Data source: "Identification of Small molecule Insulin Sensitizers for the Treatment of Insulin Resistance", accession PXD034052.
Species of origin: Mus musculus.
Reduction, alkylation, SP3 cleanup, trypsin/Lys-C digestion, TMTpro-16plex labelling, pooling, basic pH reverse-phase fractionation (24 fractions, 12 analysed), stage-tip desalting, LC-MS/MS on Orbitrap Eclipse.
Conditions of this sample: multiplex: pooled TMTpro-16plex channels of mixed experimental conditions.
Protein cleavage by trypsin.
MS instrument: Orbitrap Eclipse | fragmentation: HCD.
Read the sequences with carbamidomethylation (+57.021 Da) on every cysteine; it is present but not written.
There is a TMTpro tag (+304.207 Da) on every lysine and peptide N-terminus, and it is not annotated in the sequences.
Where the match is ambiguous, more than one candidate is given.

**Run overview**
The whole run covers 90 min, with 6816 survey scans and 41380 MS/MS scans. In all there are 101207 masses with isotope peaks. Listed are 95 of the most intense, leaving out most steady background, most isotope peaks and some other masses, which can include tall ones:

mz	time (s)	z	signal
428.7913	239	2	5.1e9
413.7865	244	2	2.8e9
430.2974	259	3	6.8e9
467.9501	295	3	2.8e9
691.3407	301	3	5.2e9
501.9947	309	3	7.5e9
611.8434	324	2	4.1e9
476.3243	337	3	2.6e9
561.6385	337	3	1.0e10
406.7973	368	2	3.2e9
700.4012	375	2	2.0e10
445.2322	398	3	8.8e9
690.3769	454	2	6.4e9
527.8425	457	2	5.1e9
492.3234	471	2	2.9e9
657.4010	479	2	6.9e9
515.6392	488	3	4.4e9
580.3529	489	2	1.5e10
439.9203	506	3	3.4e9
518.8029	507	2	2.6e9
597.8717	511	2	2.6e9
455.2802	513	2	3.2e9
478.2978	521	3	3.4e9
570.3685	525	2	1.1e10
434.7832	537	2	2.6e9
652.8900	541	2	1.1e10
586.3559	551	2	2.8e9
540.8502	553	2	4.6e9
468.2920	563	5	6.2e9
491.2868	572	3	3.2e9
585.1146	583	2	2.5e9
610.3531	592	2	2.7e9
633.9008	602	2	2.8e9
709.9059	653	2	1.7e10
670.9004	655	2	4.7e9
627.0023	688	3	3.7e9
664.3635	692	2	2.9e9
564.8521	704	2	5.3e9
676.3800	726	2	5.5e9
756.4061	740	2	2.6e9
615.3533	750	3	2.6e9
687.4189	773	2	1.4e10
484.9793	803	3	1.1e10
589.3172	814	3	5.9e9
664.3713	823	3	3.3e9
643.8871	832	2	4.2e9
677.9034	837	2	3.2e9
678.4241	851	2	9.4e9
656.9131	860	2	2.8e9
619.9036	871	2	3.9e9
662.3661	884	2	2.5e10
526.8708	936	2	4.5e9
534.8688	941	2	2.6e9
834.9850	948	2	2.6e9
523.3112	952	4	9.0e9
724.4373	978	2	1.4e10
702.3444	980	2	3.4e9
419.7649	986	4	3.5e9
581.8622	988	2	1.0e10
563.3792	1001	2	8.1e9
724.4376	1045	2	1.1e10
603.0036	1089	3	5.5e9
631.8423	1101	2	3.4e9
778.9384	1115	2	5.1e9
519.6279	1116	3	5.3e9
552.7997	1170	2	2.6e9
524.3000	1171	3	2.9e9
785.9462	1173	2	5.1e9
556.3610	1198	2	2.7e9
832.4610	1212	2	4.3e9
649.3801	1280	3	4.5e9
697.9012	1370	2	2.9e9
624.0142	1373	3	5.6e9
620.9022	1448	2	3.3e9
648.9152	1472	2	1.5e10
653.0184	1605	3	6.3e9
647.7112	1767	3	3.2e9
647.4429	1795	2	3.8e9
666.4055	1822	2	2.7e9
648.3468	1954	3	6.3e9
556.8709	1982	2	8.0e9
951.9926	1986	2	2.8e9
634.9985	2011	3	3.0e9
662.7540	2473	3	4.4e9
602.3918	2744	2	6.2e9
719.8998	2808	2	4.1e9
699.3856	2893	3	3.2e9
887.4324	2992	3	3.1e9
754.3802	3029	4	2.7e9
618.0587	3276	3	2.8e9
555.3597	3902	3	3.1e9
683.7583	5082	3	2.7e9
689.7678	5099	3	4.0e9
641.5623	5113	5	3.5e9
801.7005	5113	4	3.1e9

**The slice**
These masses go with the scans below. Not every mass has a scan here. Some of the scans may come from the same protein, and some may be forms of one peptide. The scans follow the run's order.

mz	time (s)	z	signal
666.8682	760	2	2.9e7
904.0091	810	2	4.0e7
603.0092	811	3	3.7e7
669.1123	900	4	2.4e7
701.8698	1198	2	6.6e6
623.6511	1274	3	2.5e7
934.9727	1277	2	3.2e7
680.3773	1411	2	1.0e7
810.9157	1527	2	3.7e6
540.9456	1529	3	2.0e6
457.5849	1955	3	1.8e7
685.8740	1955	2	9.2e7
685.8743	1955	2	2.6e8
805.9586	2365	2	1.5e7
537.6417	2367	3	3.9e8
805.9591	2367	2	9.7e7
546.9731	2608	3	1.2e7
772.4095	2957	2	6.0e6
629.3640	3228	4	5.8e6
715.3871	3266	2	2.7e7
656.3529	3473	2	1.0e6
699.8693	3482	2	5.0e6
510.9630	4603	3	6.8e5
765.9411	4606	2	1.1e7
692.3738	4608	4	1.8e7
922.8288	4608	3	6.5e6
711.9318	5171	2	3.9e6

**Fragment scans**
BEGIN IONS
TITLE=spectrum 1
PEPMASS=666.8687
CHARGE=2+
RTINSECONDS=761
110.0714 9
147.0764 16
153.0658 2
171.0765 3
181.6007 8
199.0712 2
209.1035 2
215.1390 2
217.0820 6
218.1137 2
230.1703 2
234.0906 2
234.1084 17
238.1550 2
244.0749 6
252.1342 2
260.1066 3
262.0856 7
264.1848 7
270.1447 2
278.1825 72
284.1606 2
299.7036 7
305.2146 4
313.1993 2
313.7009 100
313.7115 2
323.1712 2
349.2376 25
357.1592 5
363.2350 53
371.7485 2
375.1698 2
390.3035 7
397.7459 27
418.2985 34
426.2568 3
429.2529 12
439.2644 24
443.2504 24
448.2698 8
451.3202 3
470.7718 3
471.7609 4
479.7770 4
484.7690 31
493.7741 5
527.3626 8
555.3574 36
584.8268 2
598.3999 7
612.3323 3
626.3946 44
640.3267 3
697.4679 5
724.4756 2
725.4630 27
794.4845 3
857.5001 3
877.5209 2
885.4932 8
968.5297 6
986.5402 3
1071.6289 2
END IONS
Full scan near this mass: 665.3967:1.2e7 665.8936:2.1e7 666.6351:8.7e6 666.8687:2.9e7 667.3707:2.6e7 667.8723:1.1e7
Explained peaks: 147.0764 [y1 +Q], 234.1084 [y2 +S], 418.2985 [b1 +L], 555.3574 [b2 +H], 626.3946 [b3 +A], 725.4630 [b4 +V], 363.2350 [b4²⁺], 885.4932 [b5 +C], 443.2504 [b5²⁺], 986.5402 [b6 +T], 493.7741 [b6²⁺], 217.0820 [y2-NH3], 968.5297 [b6-H2O], 484.7690 [b6-H2O²⁺], 584.8268 [b8-H2O²⁺], 390.3035 [a1], 527.3626 [a2], 598.3999 [a3], 697.4679 [a4], 857.5001 [a5], 209.1035 [int. HA], 215.1390 [int. TL], 234.0906 [int. CT-CO], 244.0749 [int. CT-H2O], 260.1066 [int. VC], 262.0856 [int. CT], 357.1592 [int. CTL-H2O], 375.1698 [int. CTL], 110.0714 [immonium H], 305.2146 [intact tag]
Suggested sequence: LHAVCTLSQ
Estimated confidence: high
Alternative assignments: none found
From: Uridine 5'-monophosphate synthase (Umps, P13439)

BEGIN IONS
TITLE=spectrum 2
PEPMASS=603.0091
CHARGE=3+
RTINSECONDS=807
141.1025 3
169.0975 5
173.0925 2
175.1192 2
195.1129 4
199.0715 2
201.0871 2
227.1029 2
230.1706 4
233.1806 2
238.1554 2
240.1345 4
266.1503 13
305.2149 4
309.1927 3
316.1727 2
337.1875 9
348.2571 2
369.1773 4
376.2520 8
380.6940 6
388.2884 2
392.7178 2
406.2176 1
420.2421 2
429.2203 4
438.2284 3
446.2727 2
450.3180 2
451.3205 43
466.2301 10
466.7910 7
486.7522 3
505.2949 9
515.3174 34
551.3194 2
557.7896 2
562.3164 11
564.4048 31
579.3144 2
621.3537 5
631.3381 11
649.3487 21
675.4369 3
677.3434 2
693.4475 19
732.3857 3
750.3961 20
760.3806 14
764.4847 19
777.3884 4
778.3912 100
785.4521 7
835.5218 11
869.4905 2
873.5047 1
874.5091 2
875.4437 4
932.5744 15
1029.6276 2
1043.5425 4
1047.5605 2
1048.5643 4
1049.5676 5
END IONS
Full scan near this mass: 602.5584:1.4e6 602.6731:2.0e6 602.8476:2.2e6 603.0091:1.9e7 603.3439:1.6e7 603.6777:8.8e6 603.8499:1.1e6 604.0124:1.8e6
Explained peaks: 451.3205 [y1 +K], 564.4048 [y2 +L], 693.4475 [y3 +E], 764.4847 [y4 +A], 835.5218 [y5 +A], 932.5744 [y6 +P], 466.7910 [y6²⁺], 1029.6276 [y7 +P], 515.3174 [y7²⁺], 376.2520 [b1 +A], 505.2949 [b2 +E], 562.3164 [b3 +G], 649.3487 [b4 +S], 778.3912 [b5 +E], 875.4437 [b6 +P], 1043.5425 [b8 +PA], 675.4369 [y3-H2O], 631.3381 [b4-H2O], 760.3806 [b5-H2O], 348.2571 [a1], 621.3537 [a4], 750.3961 [a5], 141.1025 [int. PA-CO], 169.0975 [int. PA], 173.0925 [int. AE-CO], 195.1129 [int. PP], 201.0871 [int. AE], 227.1029 [int. EP], 240.1345 [int. PAA], 266.1503 [int. PPA], 337.1875 [int. PPAA], 369.1773 [int. PAAE], 466.2301 [int. PPAAE], 579.3144 [int. PPAAEL], 305.2149 [intact tag]
Suggested sequence: AEGSEPPAAELK
Estimated confidence: high
Alternative assignments: none found
From: Transmembrane protein 237 (Tmem237, Q3V0J1)

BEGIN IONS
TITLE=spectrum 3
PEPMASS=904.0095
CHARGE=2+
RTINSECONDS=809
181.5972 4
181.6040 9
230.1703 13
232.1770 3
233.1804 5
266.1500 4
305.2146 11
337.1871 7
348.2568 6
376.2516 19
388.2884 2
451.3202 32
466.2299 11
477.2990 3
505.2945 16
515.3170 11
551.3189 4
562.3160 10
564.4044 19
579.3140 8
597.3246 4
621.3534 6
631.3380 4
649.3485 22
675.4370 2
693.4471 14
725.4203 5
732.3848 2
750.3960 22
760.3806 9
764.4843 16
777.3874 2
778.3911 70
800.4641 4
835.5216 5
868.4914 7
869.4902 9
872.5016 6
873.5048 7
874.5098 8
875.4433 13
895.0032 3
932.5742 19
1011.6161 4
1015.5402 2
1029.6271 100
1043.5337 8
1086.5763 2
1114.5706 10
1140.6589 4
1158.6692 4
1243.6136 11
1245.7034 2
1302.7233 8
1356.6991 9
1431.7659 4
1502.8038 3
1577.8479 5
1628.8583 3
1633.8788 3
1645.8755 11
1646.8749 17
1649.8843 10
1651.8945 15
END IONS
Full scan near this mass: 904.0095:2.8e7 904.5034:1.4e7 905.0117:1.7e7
The same neutral mass as scan 2, at another charge and at about the same time. Recurring here: that scan's y1, y2, y3, y4, y5, y6, y7 and y7²⁺.
Explained peaks: 451.3202 [y1 +K], 564.4044 [y2 +L], 693.4471 [y3 +E], 764.4843 [y4 +A], 835.5216 [y5 +A], 932.5742 [y6 +P], 1029.6271 [y7 +P], 515.3170 [y7²⁺], 1158.6692 [y8 +E], 1245.7034 [y9 +S], 1302.7233 [y10 +G], 1431.7659 [y11 +E], 376.2516 [b1 +A], 505.2945 [b2 +E], 562.3160 [b3 +G], 649.3485 [b4 +S], 778.3911 [b5 +E], 875.4433 [b6 +P], 1043.5337 [b8 +PA], 1114.5706 [b9 +A], 1243.6136 [b10 +E], 1356.6991 [b11 +L], 675.4370 [y3-H2O], 1011.6161 [y7-H2O], 1140.6589 [y8-H2O], 631.3380 [b4-H2O], 760.3806 [b5-H2O], 348.2568 [a1], 477.2990 [a2], 621.3534 [a4], 750.3960 [a5], 1015.5402 [a8], 1086.5763 [a9], 895.0032 [parent-H2O²⁺], 266.1500 [int. PPA], 337.1871 [int. PPAA], 466.2299 [int. PPAAE], 579.3140 [int. PPAAEL], 305.2146 [intact tag]
Suggested sequence: AEGSEPPAAELK
Estimated confidence: high
Alternative assignments: none found
From: Transmembrane protein 237 (Tmem237, Q3V0J1)

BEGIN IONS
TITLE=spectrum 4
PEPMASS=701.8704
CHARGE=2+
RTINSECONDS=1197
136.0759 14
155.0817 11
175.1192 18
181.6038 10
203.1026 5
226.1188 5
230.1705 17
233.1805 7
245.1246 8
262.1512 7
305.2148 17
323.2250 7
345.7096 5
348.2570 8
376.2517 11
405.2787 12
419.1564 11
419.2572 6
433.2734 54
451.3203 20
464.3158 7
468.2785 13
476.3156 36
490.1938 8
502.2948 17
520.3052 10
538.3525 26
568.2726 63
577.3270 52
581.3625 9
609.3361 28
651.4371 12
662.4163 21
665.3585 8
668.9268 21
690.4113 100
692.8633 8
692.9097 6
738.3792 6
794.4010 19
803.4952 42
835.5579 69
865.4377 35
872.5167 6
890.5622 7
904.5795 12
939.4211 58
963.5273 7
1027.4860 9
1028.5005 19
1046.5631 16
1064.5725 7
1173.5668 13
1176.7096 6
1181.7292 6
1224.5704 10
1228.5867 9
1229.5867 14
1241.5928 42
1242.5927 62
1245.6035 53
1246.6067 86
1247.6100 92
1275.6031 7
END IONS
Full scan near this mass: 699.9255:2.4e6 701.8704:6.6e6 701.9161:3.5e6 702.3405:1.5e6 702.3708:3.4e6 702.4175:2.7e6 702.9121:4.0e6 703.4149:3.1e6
Explained peaks: 175.1192 [y1 +R], 262.1512 [y2 +S], 609.3361 [y5 +AYL], 738.3792 [y6 +E], 1027.4860 [y8 +AW(diox)], 376.2517 [b1 +A], 665.3585 [b3 +AW(diox)], 794.4010 [b4 +E], 865.4377 [b5 +A], 1028.5005 [b6 +Y], 245.1246 [y2-NH3], 939.4211 [y7-NH3], 348.2570 [a1], 692.8633 [parent-H2O²⁺], 136.0759 [immonium Y], 305.2148 [intact tag]
Suggested sequence: AAW(diox)EAYLSR
Estimated confidence: fairly high
Alternative assignments: none found
From: Uridine 5'-monophosphate synthase (Umps, P13439)

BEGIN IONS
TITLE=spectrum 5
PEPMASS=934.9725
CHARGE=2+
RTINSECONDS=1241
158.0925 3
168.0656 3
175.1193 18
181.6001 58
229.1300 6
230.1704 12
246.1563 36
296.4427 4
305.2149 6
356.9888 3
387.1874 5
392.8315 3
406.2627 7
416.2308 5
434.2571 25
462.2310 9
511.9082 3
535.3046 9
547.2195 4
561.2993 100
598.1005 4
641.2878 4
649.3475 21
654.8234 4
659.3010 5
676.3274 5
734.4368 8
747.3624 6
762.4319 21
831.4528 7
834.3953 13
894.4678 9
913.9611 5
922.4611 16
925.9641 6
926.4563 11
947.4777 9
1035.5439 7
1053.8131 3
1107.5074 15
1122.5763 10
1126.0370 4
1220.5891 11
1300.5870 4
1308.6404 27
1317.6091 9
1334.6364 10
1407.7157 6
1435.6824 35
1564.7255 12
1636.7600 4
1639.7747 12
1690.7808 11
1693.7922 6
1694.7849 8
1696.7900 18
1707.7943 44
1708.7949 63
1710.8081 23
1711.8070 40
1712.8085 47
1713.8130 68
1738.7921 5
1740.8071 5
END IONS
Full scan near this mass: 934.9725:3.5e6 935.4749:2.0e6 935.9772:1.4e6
Explained peaks: 175.1193 [y1 +R], 246.1563 [y2 +A], 462.2310 [y4 +SE], 561.2993 [y5 +V], 676.3274 [y6 +D], 747.3624 [y7 +A], 834.3953 [y8 +S], 947.4777 [y9 +L], 1107.5074 [y10 +C], 1220.5891 [y11 +L], 1334.6364 [y12 +N], 1435.6824 [y13 +T], 434.2571 [b1 +E], 535.3046 [b2 +T], 649.3475 [b3 +N], 762.4319 [b4 +L], 922.4611 [b5 +C], 1035.5439 [b6 +L], 1122.5763 [b7 +S], 1308.6404 [b9 +AD], 1407.7157 [b10 +V], 158.0925 [y1-NH3], 229.1300 [y2-NH3], 659.3010 [y6-NH3], 1317.6091 [y12-NH3], 406.2627 [a1], 734.4368 [a4], 894.4678 [a5], 925.9641 [parent-H2O²⁺], 926.4563 [parent-NH3²⁺], 387.1874 [int. LSAD], 305.2149 [intact tag]
Suggested sequence: ETNLCLSADVSEAR
Estimated confidence: high
Alternative assignments: none found
From: Uridine 5'-monophosphate synthase (Umps, P13439)

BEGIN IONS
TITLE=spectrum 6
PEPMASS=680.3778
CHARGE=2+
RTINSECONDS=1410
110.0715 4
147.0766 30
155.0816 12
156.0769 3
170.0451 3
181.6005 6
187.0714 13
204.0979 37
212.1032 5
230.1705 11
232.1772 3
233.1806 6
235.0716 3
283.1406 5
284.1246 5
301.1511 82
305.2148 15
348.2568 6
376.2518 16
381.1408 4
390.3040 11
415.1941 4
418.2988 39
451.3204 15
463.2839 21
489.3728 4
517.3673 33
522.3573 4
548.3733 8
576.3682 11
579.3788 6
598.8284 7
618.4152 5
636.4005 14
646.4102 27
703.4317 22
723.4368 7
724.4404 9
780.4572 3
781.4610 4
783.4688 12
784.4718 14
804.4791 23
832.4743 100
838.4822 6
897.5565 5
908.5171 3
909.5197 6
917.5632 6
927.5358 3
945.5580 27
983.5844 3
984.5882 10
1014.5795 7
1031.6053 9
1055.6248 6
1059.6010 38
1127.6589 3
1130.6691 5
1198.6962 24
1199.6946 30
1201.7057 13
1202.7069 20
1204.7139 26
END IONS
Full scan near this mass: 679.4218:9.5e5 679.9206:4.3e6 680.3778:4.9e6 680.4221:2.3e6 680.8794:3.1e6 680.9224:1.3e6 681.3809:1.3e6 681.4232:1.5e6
Explained peaks: 147.0766 [y1 +Q], 204.0979 [y2 +G], 301.1511 [y3 +P], 415.1941 [y4 +N], 418.2988 [b1 +L], 517.3673 [b2 +V], 646.4102 [b3 +E], 703.4317 [b4 +G], 832.4743 [b5 +E], 945.5580 [b6 +I], 1059.6010 [b7 +N], 187.0714 [y2-NH3], 283.1406 [y3-H2O], 284.1246 [y3-NH3], 390.3040 [a1], 489.3728 [a2], 618.4152 [a3], 804.4791 [a5], 917.5632 [a6], 1031.6053 [a7], 155.0816 [int. PG], 212.1032 [int. NP], 305.2148 [intact tag]
Suggested sequence: LVEGEINPGQ
Estimated confidence: high
Alternative assignments: none found
From: Uridine 5'-monophosphate synthase (Umps, P13439)

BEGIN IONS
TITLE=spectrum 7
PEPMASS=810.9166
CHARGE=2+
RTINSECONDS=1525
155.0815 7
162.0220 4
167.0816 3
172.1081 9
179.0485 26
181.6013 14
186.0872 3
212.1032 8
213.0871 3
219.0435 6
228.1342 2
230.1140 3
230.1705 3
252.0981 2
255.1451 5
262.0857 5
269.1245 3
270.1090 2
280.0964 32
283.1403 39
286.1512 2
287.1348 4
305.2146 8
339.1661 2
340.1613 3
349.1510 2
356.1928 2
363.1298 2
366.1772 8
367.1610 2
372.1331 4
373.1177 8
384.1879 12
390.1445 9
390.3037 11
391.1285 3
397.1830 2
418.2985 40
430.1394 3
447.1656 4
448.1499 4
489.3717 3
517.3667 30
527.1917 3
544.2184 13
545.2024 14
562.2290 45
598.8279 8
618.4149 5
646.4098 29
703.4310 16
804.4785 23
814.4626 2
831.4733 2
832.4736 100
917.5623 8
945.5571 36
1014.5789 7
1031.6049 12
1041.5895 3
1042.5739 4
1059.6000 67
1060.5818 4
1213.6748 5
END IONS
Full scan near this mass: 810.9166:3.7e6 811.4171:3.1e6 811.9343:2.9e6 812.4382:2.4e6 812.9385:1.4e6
Compared with scan 6, the neutral mass is about 261.08 Da heavier. The peaks in common include that scan's b1, b2, b3, b4, b5, b6 and b7. Moved by the same mass: scan 6's y3 to 562.2290 (y5 here).
Explained peaks: 179.0485 [y1 +C], 280.0964 [y2 +T], 562.2290 [y5 +PGQ], 418.2985 [b1 +L], 517.3667 [b2 +V], 646.4098 [b3 +E], 703.4310 [b4 +G], 832.4736 [b5 +E], 945.5571 [b6 +I], 1059.6000 [b7 +N], 1213.6748 [b9 +PG], 262.0857 [y2-H2O], 390.1445 [y3-H2O], 391.1285 [y3-NH3], 447.1656 [y4-H2O], 448.1499 [y4-NH3], 544.2184 [y5-H2O], 545.2024 [y5-NH3], 814.4626 [b5-H2O], 1041.5895 [b7-H2O], 1042.5739 [b7-NH3], 390.3037 [a1], 489.3717 [a2], 618.4149 [a3], 804.4785 [a5], 917.5623 [a6], 1031.6049 [a7], 155.0815 [int. PG], 186.0872 [int. GQ], 212.1032 [int. NP], 228.1342 [int. IN], 230.1140 [int. QT], 269.1245 [int. NPG], 283.1403 [int. PGQ], 287.1348 [int. GQT], 384.1879 [int. PGQT], 397.1830 [int. NPGQ], 305.2146 [intact tag]
Suggested sequence: LVEGEINPGQTC
Estimated confidence: high
Alternative assignments: none found
From: Uridine 5'-monophosphate synthase (Umps, P13439)

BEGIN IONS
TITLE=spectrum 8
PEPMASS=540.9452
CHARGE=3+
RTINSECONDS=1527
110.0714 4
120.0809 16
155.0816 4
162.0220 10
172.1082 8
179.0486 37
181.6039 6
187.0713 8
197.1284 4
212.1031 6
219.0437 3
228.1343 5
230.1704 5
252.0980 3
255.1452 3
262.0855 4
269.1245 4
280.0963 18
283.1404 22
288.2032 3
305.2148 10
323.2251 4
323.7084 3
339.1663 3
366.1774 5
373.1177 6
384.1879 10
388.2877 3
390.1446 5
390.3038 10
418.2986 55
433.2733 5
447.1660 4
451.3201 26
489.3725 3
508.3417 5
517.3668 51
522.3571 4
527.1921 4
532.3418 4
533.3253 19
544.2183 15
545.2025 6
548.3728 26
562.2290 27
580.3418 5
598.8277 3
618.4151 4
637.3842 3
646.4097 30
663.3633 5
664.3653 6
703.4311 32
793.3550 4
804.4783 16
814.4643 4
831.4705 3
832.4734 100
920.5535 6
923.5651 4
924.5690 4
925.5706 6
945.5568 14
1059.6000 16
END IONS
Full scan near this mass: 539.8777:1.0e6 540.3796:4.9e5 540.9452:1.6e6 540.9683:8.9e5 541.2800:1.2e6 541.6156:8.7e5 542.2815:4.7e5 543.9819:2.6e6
Same neutral mass as scan 7, at another charge and at about the same time. Recurring here: scan 7's b3, b4, b5, b6, b7, y1, y2 and y5.
Explained peaks: 179.0486 [y1 +C], 280.0963 [y2 +T], 562.2290 [y5 +PGQ], 418.2986 [b1 +L], 517.3668 [b2 +V], 646.4097 [b3 +E], 703.4311 [b4 +G], 832.4734 [b5 +E], 945.5568 [b6 +I], 1059.6000 [b7 +N], 262.0855 [y2-H2O], 390.1446 [y3-H2O], 447.1660 [y4-H2O], 544.2183 [y5-H2O], 545.2025 [y5-NH3], 814.4643 [b5-H2O], 390.3038 [a1], 489.3725 [a2], 618.4151 [a3], 804.4783 [a5], 155.0816 [int. PG], 187.0713 [int. EG], 212.1031 [int. NP], 228.1343 [int. IN], 269.1245 [int. NPG], 283.1404 [int. PGQ], 384.1879 [int. PGQT], 305.2148 [intact tag]
Suggested sequence: LVEGEINPGQTC
Estimated confidence: high
Alternative assignments: none found
From: Uridine 5'-monophosphate synthase (Umps, P13439)

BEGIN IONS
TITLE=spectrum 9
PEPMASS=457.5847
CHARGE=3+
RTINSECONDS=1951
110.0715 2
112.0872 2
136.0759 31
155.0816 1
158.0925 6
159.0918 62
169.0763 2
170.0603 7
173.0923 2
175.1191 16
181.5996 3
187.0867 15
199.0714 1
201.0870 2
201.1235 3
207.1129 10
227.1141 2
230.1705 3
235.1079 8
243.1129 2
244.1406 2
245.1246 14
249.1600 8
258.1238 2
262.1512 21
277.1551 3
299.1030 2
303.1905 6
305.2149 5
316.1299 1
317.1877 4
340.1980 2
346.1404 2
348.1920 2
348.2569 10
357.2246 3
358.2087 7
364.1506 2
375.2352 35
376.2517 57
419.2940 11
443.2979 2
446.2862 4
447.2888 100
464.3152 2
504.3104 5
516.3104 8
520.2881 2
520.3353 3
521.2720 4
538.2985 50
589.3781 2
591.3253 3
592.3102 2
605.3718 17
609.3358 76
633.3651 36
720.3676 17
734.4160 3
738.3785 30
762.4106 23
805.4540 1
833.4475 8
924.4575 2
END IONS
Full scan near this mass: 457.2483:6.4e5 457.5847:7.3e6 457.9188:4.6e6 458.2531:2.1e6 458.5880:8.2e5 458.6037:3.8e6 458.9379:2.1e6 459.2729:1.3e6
Against scan 4, the neutral mass is about 31.99 Da lighter. Shared peaks include scan 4's b1, y1, y2, y5 and y6. Shifted by that mass: that scan's b3 to 633.3651, b4 to 762.4106, b5 to 833.4475.
Explained peaks: 175.1191 [y1 +R], 262.1512 [y2 +S], 375.2352 [y3 +L], 538.2985 [y4 +Y], 609.3358 [y5 +A], 738.3785 [y6 +E], 924.4575 [y7 +W], 376.2517 [b1 +A], 447.2888 [b2 +A], 633.3651 [b3 +W], 762.4106 [b4 +E], 833.4475 [b5 +A], 158.0925 [y1-NH3], 244.1406 [y2-H2O], 245.1246 [y2-NH3], 357.2246 [y3-H2O], 358.2087 [y3-NH3], 520.2881 [y4-H2O], 521.2720 [y4-NH3], 591.3253 [y5-H2O], 592.3102 [y5-NH3], 720.3676 [y6-H2O], 348.2569 [a1], 419.2940 [a2], 605.3718 [a3], 734.4160 [a4], 805.4540 [a5], 173.0923 [int. EA-CO], 201.0870 [int. EA], 201.1235 [int. LS], 207.1129 [int. AY-CO], 235.1079 [int. AY], 249.1600 [int. YL-CO], 258.1238 [int. AW], 277.1551 [int. YL], 316.1299 [int. WE], 346.1404 [int. EAY-H2O], 348.1920 [int. AYL], 364.1506 [int. EAY], 112.0872 [immonium R-NH3], 136.0759 [immonium Y], 159.0918 [immonium W], 305.2149 [intact tag]
Suggested sequence: AAWEAYLSR
Estimated confidence: high
Alternative assignments: none found
From: Uridine 5'-monophosphate synthase (Umps, P13439)

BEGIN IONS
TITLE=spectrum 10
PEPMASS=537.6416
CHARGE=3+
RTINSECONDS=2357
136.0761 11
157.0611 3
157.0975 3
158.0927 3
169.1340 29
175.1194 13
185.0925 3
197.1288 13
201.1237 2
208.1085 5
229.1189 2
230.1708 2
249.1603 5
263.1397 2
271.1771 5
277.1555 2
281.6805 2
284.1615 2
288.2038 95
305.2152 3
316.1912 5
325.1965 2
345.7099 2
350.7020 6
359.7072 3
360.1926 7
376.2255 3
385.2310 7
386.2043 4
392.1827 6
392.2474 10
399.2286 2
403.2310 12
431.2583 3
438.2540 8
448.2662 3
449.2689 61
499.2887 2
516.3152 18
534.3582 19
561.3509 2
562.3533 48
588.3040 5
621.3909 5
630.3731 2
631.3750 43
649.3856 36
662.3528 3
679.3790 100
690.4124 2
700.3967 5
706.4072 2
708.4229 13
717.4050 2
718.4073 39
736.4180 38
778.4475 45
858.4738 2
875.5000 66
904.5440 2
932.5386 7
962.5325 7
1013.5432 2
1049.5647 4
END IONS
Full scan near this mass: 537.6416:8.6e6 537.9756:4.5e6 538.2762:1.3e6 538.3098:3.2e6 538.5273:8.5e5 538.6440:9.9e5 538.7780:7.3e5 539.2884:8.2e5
Explained peaks: 175.1194 [y1 +R], 288.2038 [y2 +L], 403.2310 [y3 +D], 516.3152 [y4 +I], 679.3790 [y5 +Y], 778.4475 [y6 +V], 875.5000 [y7 +P], 438.2540 [y7²⁺], 962.5325 [y8 +S], 1049.5647 [y9 +S], 392.2474 [b1 +S], 449.2689 [b2 +G], 562.3533 [b3 +L], 649.3856 [b4 +S], 736.4180 [b5 +S], 932.5386 [b7 +PV], 158.0927 [y1-NH3], 271.1771 [y2-NH3], 386.2043 [y3-NH3], 499.2887 [y4-NH3], 662.3528 [y5-NH3], 858.4738 [y7-NH3], 431.2583 [b2-H2O], 631.3750 [b4-H2O], 718.4073 [b5-H2O], 534.3582 [a3], 621.3909 [a4], 708.4229 [a5], 904.5440 [a7], 157.0975 [int. SP-CO], 169.1340 [int. PV-CO], 185.0925 [int. SP], 197.1288 [int. PV], 201.1237 [int. LS], 229.1189 [int. ID], 249.1603 [int. YI-CO], 263.1397 [int. VY], 277.1555 [int. YI], 284.1615 [int. SPV], 360.1926 [int. PVY], 376.2255 [int. VYI], 392.1827 [int. YID], 588.3040 [int. PVYID], 136.0761 [immonium Y], 305.2152 [intact tag]
Suggested sequence: SGLSSPVYIDLR
Estimated confidence: high
Alternative assignments: none found
From: Uridine 5'-monophosphate synthase (Umps, P13439)

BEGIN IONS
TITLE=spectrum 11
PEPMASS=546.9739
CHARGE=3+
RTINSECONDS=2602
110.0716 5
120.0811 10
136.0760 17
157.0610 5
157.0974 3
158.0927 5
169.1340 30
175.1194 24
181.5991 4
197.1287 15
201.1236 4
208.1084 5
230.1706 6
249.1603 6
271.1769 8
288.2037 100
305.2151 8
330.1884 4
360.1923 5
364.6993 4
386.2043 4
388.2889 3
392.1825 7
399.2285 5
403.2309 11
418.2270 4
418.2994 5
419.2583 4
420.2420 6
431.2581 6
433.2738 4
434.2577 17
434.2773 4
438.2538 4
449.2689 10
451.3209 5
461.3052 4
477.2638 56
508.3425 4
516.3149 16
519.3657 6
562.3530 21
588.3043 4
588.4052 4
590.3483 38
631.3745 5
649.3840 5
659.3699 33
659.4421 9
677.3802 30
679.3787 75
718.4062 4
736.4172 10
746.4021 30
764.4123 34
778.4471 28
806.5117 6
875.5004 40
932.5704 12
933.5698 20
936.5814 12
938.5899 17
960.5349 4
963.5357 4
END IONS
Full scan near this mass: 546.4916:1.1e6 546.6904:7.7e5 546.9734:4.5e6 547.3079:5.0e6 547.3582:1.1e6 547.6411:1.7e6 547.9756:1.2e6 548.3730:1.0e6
Relative to scan 10, this peptide measures about 28.00 Da heavier. The peaks in common include that scan's y1, y2, y3, y4, y5, y6, y7 and y7²⁺. Shifted by that mass: that scan's b1 to 420.2420, b2 to 477.2638, b3 to 590.3483, b4 to 677.3802, b5 to 764.4123.
Explained peaks: 175.1194 [y1 +R], 288.2037 [y2 +L], 403.2309 [y3 +D], 516.3149 [y4 +I], 679.3787 [y5 +Y], 778.4471 [y6 +V], 875.5004 [y7 +P], 438.2538 [y7²⁺], 420.2420 [b1 +S(fo)], 477.2638 [b2 +G], 590.3483 [b3 +L], 677.3802 [b4 +S], 764.4123 [b5 +S], 960.5349 [b7 +PV], 158.0927 [y1-NH3], 271.1769 [y2-NH3], 386.2043 [y3-NH3], 659.3699 [b4-H2O], 746.4021 [b5-H2O], 449.2689 [a2], 562.3530 [a3], 649.3840 [a4], 736.4172 [a5], 169.1340 [int. PV-CO], 197.1287 [int. PV], 201.1236 [int. LS], 360.1923 [int. PVY], 392.1825 [int. YID], 588.3043 [int. PVYID], 136.0760 [immonium Y], 305.2151 [intact tag]
Suggested sequence: S(fo)GLSSPVYIDLR
Estimated confidence: medium
Alternative assignments: SGLS(fo)SPVYIDLR, very low
Positional isomers that this scan does not fully resolve.
From: Uridine 5'-monophosphate synthase (Umps, P13439)

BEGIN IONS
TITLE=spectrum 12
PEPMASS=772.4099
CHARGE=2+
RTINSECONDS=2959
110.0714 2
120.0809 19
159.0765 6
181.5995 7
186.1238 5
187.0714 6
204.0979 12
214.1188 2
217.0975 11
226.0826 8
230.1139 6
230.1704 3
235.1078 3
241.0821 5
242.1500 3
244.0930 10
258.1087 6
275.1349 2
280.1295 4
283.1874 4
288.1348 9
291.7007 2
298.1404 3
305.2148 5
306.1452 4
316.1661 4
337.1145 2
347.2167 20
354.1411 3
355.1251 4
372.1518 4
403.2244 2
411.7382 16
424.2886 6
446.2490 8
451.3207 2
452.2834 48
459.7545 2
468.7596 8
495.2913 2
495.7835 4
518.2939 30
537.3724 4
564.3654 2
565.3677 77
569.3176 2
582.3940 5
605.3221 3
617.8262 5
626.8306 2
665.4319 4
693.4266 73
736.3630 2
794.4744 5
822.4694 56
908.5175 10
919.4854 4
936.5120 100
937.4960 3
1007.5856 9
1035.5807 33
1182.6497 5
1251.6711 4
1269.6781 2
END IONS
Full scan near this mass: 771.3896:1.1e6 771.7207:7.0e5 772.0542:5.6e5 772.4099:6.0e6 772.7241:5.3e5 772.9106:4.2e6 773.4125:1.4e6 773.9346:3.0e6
Explained peaks: 204.0979 [y2 +AN], 275.1349 [y3 +A], 452.2834 [b1 +F], 565.3677 [b2 +I], 693.4266 [b3 +Q], 822.4694 [b4 +E], 936.5120 [b5 +N], 1035.5807 [b6 +V], 1182.6497 [b7 +F], 1269.6781 [b8 +S], 187.0714 [y2-NH3], 258.1087 [y3-NH3], 919.4854 [b5-NH3], 1251.6711 [b8-H2O], 424.2886 [a1], 537.3724 [a2], 665.4319 [a3], 794.4744 [a4], 908.5175 [a5], 1007.5856 [a6], 159.0765 [int. SA], 186.1238 [int. NV-CO], 214.1188 [int. NV], 217.0975 [int. FS-H2O], 226.0826 [int. EN-H2O], 230.1139 [int. SAA], 235.1078 [int. FS], 242.1500 [int. IQ], 244.0930 [int. EN], 288.1348 [int. FSA-H2O], 306.1452 [int. FSA], 354.1411 [int. QEN-H2O], 372.1518 [int. QEN], 120.0809 [immonium F], 305.2148 [intact tag]
Suggested sequence: FIQENVFSAAN
Estimated confidence: high
Alternative assignments: none found
From: Uridine 5'-monophosphate synthase (Umps, P13439)

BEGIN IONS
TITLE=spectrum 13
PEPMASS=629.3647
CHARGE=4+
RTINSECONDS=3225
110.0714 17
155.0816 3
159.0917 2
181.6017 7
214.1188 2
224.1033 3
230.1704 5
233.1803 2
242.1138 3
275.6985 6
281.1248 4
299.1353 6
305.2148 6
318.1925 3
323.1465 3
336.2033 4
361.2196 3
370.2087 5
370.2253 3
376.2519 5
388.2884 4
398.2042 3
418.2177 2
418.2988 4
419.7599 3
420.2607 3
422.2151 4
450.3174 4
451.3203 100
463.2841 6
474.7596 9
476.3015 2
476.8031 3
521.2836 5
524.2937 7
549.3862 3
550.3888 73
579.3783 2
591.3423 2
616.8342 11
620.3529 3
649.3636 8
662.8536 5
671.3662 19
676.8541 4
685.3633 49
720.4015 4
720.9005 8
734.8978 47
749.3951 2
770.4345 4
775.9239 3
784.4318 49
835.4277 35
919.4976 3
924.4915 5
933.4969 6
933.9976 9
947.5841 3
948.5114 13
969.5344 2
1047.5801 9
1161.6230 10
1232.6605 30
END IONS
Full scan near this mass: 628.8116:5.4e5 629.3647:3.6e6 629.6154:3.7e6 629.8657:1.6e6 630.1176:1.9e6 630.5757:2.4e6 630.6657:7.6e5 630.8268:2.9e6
Explained peaks: 451.3203 [y1 +K], 550.3888 [y2 +V], 275.6985 [y2²⁺], 947.5841 [y7], 376.2519 [b1 +A], 463.2841 [b2 +S], 649.3636 [b3 +W], 720.4015 [b4 +A], 835.4277 [b5 +D], 948.5114 [b6 +I], 1047.5801 [b7 +V], 1161.6230 [b8 +N], 1232.6605 [b9 +A], 685.3633 [b10²⁺ +H], 734.8978 [b11²⁺ +V], 784.4318 [b12²⁺ +V], 933.4969 [b16²⁺], 676.8541 [b10-NH3²⁺], 775.9239 [b12-NH3²⁺], 924.4915 [b16-H2O²⁺], 155.0816 [int. PG], 214.1188 [int. VN], 224.1033 [int. PGS-H2O], 242.1138 [int. PGS], 299.1353 [int. PGSG], 323.1465 [int. NAH], 336.2033 [int. HVV], 398.2042 [int. PGSGV], 422.2151 [int. VNAH], 110.0714 [immonium H], 159.0917 [immonium W], 305.2148 [intact tag], 933.9976 [b16²⁺ iso1]
Suggested sequence: ASWADIVNAHVVPGSGVVK
Estimated confidence: high
Alternative assignments: none found
From: Uridine 5'-monophosphate synthase (Umps, P13439)

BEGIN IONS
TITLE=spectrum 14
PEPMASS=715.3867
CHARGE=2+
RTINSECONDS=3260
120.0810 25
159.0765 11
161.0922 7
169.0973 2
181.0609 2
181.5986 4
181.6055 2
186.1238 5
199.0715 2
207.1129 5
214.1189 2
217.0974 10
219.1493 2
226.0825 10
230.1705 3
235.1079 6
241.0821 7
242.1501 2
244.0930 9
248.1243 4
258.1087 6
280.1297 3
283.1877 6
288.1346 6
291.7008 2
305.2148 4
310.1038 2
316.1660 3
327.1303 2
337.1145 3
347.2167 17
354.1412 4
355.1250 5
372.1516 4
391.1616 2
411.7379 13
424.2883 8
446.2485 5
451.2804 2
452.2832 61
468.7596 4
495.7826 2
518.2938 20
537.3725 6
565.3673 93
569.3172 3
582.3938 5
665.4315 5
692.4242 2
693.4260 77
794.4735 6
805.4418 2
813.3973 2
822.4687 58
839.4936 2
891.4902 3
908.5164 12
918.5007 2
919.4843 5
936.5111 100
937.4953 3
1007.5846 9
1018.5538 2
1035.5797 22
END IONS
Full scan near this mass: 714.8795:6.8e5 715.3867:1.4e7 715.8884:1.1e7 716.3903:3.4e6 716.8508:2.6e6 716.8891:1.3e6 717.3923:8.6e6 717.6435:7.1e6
Relative to scan 12, this peptide measures about 114.05 Da lighter. The peaks in common include that scan's b1, b2, b3, b4, b5 and b6. Moved by the same mass: scan 12's y3 to 161.0922 (y2 here).
Explained peaks: 161.0922 [y2 +AA], 248.1243 [y3 +S], 452.2832 [b1 +F], 565.3673 [b2 +I], 693.4260 [b3 +Q], 822.4687 [b4 +E], 936.5111 [b5 +N], 1035.5797 [b6 +V], 805.4418 [b4-NH3], 918.5007 [b5-H2O], 919.4843 [b5-NH3], 1018.5538 [b6-NH3], 424.2883 [a1], 537.3725 [a2], 665.4315 [a3], 794.4735 [a4], 908.5164 [a5], 1007.5846 [a6], 159.0765 [int. SA], 186.1238 [int. NV-CO], 207.1129 [int. FS-CO], 214.1189 [int. NV], 217.0974 [int. FS-H2O], 226.0825 [int. EN-H2O], 235.1079 [int. FS], 242.1501 [int. IQ], 244.0930 [int. EN], 258.1087 [int. QE], 354.1412 [int. QEN-H2O], 372.1516 [int. QEN], 120.0810 [immonium F], 305.2148 [intact tag]
Suggested sequence: FIQENVFSAA
Estimated confidence: high
Alternative assignments: none found
From: Uridine 5'-monophosphate synthase (Umps, P13439)

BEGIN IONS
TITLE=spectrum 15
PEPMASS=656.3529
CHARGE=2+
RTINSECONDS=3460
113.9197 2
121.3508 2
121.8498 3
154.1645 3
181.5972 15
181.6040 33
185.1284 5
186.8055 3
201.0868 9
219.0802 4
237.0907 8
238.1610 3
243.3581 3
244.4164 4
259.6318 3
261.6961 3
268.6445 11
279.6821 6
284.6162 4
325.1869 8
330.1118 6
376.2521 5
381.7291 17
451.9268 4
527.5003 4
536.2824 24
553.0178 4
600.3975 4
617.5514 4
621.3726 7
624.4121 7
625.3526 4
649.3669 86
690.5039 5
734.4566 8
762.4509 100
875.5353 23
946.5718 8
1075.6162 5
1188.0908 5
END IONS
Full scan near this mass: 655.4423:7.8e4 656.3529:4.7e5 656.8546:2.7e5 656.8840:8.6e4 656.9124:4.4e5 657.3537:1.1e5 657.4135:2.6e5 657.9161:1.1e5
Explained peaks: 237.0907 [y2 +MS], 376.2521 [b1 +A], 536.2824 [b2 +C], 649.3669 [b3 +L], 762.4509 [b4 +L], 875.5353 [b5 +I], 946.5718 [b6 +A], 1075.6162 [b7 +E], 219.0802 [y2-H2O], 621.3726 [a3], 734.4566 [a4], 185.1284 [int. IA], 201.0868 [int. AE]
Suggested sequence: ACLLIAEMS
Estimated confidence: high
Alternative assignments: none found
From: Uridine 5'-monophosphate synthase (Umps, P13439)

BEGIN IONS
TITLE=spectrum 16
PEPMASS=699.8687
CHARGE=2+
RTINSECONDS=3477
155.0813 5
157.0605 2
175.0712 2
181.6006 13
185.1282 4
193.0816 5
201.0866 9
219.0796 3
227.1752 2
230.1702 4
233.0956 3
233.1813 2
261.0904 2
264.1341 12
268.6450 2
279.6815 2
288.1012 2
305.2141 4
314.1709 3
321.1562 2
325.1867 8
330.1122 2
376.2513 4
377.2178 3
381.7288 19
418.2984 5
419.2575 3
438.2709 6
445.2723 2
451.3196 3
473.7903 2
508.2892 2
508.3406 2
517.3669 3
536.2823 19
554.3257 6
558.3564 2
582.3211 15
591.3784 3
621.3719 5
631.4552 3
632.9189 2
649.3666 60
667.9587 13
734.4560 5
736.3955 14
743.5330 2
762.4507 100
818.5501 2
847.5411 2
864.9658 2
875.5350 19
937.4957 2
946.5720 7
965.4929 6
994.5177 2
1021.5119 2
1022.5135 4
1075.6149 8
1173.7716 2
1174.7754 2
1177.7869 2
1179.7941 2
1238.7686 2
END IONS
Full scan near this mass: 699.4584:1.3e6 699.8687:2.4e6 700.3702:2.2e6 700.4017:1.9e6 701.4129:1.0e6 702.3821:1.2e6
Against scan 15, the neutral mass is about 87.03 Da heavier. Shared peaks include that scan's b1, b2, b3, b4, b5, b6 and b7.
Explained peaks: 193.0816 [y2 +SS], 376.2513 [b1 +A], 536.2823 [b2 +C], 649.3666 [b3 +L], 762.4507 [b4 +L], 875.5350 [b5 +I], 946.5720 [b6 +A], 1075.6149 [b7 +E], 175.0712 [y2-H2O], 508.2892 [a2], 621.3719 [a3], 734.4560 [a4], 847.5411 [a5], 185.1282 [int. IA], 201.0866 [int. AE], 219.0796 [int. MS], 227.1752 [int. LL], 233.0956 [int. EM-CO], 261.0904 [int. EM], 314.1709 [int. IAE], 305.2141 [intact tag]
Suggested sequence: ACLLIAEMSS
Estimated confidence: high
Alternative assignments: none found
From: Uridine 5'-monophosphate synthase (Umps, P13439)

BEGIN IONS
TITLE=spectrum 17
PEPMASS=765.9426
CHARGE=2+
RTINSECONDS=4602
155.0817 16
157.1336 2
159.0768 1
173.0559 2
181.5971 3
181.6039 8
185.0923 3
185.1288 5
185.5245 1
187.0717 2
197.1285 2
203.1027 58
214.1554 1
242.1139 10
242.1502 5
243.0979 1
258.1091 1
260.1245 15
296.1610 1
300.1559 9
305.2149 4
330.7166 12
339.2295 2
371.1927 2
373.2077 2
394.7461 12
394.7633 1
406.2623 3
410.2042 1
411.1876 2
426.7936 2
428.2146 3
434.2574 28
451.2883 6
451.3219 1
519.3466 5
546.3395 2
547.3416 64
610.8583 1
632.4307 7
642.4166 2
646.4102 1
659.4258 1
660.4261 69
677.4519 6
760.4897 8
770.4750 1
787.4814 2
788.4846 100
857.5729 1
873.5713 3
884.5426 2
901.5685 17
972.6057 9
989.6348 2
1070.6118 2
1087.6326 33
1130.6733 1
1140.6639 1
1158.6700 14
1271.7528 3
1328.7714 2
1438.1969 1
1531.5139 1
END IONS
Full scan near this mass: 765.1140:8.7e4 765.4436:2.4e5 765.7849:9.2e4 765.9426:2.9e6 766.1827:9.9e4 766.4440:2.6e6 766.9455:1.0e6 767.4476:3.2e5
Explained peaks: 203.1027 [y2 +PS], 260.1245 [y3 +G], 373.2077 [y4 +L], 434.2574 [b1 +E], 547.3416 [b2 +L], 660.4261 [b3 +L], 788.4846 [b4 +Q], 901.5685 [b5 +L], 972.6057 [b6 +A], 1087.6326 [b7 +D], 1158.6700 [b8 +A], 1271.7528 [b9 +L], 1328.7714 [b10 +G], 185.0923 [y2-H2O], 242.1139 [y3-H2O], 642.4166 [b3-H2O], 770.4750 [b4-H2O], 884.5426 [b5-NH3], 1070.6118 [b7-NH3], 1140.6639 [b8-H2O], 406.2623 [a1], 519.3466 [a2], 632.4307 [a3], 760.4897 [a4], 873.5713 [a5], 1130.6733 [a8], 155.0817 [int. GP], 157.1336 [int. LA-CO], 159.0768 [int. AD-CO], 185.1288 [int. LA], 187.0717 [int. AD], 214.1554 [int. LQ-CO], 242.1502 [int. LQ], 258.1091 [int. ADA], 300.1559 [int. LAD], 371.1927 [int. LADA], 428.2146 [int. QLAD], 305.2149 [intact tag]
Suggested sequence: ELLQLADALGPS
Estimated confidence: high
Alternative assignments: none found
From: Uridine 5'-monophosphate synthase (Umps, P13439)

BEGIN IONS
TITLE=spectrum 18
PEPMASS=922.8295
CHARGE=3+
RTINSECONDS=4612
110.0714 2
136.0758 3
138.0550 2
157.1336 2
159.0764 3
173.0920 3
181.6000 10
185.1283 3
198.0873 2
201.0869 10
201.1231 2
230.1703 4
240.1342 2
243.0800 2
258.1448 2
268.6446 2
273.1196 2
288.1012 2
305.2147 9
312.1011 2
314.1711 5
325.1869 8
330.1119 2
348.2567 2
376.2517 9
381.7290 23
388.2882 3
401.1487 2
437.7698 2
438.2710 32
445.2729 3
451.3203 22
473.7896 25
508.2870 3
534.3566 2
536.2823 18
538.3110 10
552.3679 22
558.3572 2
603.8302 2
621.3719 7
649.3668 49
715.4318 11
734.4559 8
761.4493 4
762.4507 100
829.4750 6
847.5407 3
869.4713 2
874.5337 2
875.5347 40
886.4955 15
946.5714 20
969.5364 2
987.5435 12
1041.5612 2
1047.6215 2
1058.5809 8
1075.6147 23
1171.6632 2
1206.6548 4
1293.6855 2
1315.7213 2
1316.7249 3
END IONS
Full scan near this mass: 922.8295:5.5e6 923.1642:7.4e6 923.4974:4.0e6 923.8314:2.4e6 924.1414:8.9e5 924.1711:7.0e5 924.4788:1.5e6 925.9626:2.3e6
Relative to scan 16, the neutral mass is about 1367.74 Da heavier. Shared peaks include that scan's b1, b2, b3, b4, b5, b6 and b7.
Explained peaks: 451.3203 [y1 +K], 552.3679 [y2 +T], 715.4318 [y3 +Y], 829.4750 [y4 +N], 886.4955 [y5 +G], 987.5435 [y6 +T], 1058.5809 [y7 +A], 1171.6632 [y8 +L], 1315.7213 [y10 +GS], 376.2517 [b1 +A], 536.2823 [b2 +C], 649.3668 [b3 +L], 762.4507 [b4 +L], 875.5347 [b5 +I], 946.5714 [b6 +A], 1075.6147 [b7 +E], 1206.6548 [b8 +M], 1293.6855 [b9 +S], 534.3566 [y2-H2O], 869.4713 [y5-NH3], 969.5364 [y6-H2O], 1041.5612 [y7-NH3], 348.2567 [a1], 508.2870 [a2], 621.3719 [a3], 734.4559 [a4], 847.5407 [a5], 1047.6215 [a7], 157.1336 [int. IA-CO], 159.0764 [int. SA], 173.0920 [int. AT], 185.1283 [int. IA], 201.0869 [int. AE], 201.1231 [int. SL], 240.1342 [int. GSL-H2O], 258.1448 [int. GSL], 273.1196 [int. TGN], 314.1711 [int. IAE], 136.0758 [immonium Y], 305.2147 [intact tag], 1316.7249 [y10 iso1]
Suggested sequence: ACLLIAEMSSAGSLATGNYTK
Estimated confidence: high
Alternative assignments: none found
From: Uridine 5'-monophosphate synthase (Umps, P13439)

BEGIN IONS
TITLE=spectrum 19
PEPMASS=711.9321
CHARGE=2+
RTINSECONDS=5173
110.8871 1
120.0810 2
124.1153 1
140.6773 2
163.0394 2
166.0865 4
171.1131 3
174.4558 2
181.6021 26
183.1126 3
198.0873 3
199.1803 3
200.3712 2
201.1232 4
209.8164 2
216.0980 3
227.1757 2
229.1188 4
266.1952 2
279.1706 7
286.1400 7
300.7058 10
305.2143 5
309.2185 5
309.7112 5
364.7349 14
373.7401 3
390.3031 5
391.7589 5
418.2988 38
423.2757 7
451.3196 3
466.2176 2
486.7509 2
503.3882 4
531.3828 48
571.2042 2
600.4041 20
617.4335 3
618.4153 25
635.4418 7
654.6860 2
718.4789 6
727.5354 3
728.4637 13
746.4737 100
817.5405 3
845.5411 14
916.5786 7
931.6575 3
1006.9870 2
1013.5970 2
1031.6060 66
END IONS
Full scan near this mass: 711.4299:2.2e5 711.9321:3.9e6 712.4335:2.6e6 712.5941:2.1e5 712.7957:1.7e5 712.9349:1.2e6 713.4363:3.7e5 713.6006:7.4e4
Explained peaks: 166.0865 [y1 +F], 279.1706 [y2 +L], 418.2988 [b1 +L], 531.3828 [b2 +L], 618.4153 [b3 +S], 746.4737 [b4 +Q], 845.5411 [b5 +V], 916.5786 [b6 +A], 1031.6060 [b7 +D], 600.4041 [b3-H2O], 728.4637 [b4-H2O], 1013.5970 [b7-H2O], 390.3031 [a1], 503.3882 [a2], 718.4789 [a4], 171.1131 [int. VA], 183.1126 [int. LS-H2O], 198.0873 [int. SQ-H2O], 199.1803 [int. IL-CO], 201.1232 [int. LS], 216.0980 [int. SQ], 227.1757 [int. IL], 229.1188 [int. DI], 286.1400 [int. VAD], 120.0810 [immonium F], 305.2143 [intact tag]
Suggested sequence: LLSQVADILF
Estimated confidence: high
Alternative assignments: none found
From: Uridine 5'-monophosphate synthase (Umps, P13439)

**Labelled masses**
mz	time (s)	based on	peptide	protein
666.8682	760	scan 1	LHAVCTLSQ	Umps
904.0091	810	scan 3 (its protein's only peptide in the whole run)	AEGSEPPAAELK	Tmem237 (rests on one peptide)
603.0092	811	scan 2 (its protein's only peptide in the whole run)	AEGSEPPAAELK	Tmem237 (rests on one peptide)
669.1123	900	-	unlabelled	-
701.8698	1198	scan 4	AAW(diox)EAYLSR	Umps
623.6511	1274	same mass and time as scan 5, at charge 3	ETNLCLSADVSEAR	Umps
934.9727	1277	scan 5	ETNLCLSADVSEAR	Umps
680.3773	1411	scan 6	LVEGEINPGQ	Umps
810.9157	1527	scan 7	LVEGEINPGQTC	Umps
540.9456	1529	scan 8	LVEGEINPGQTC	Umps
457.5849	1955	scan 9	AAWEAYLSR	Umps
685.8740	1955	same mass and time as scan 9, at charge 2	AAWEAYLSR	Umps
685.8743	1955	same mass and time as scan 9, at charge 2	AAWEAYLSR	Umps
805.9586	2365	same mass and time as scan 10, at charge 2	SGLSSPVYIDLR	Umps
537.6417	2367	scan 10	SGLSSPVYIDLR	Umps
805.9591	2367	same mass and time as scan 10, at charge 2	SGLSSPVYIDLR	Umps
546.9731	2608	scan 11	S(fo)GLSSPVYIDLR (site uncertain)	Umps
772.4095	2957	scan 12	FIQENVFSAAN	Umps
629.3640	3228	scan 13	ASWADIVNAHVVPGSGVVK	Umps
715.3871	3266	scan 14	FIQENVFSAA	Umps
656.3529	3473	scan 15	ACLLIAEMS	Umps
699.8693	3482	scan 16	ACLLIAEMSS	Umps
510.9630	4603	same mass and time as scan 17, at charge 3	ELLQLADALGPS	Umps
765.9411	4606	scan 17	ELLQLADALGPS	Umps
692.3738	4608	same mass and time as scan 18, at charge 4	ACLLIAEMSSAGSLATGNYTK	Umps
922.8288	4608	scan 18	ACLLIAEMSSAGSLATGNYTK	Umps
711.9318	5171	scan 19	LLSQVADILF	Umps

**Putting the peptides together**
- Scans 1, 4, 5, 6, 7, 8, 9, 10, 11, 12, 13, 14, 15, 16, 17, 18 and 19: 14 peptides of Uridine 5'-monophosphate synthase (Umps, P13439). These scans cover residues 30-41, 49-58, 108-119, 170-178, 200-210, 251-276, 334-352, 364-384 and 469-477 of its 481 residues.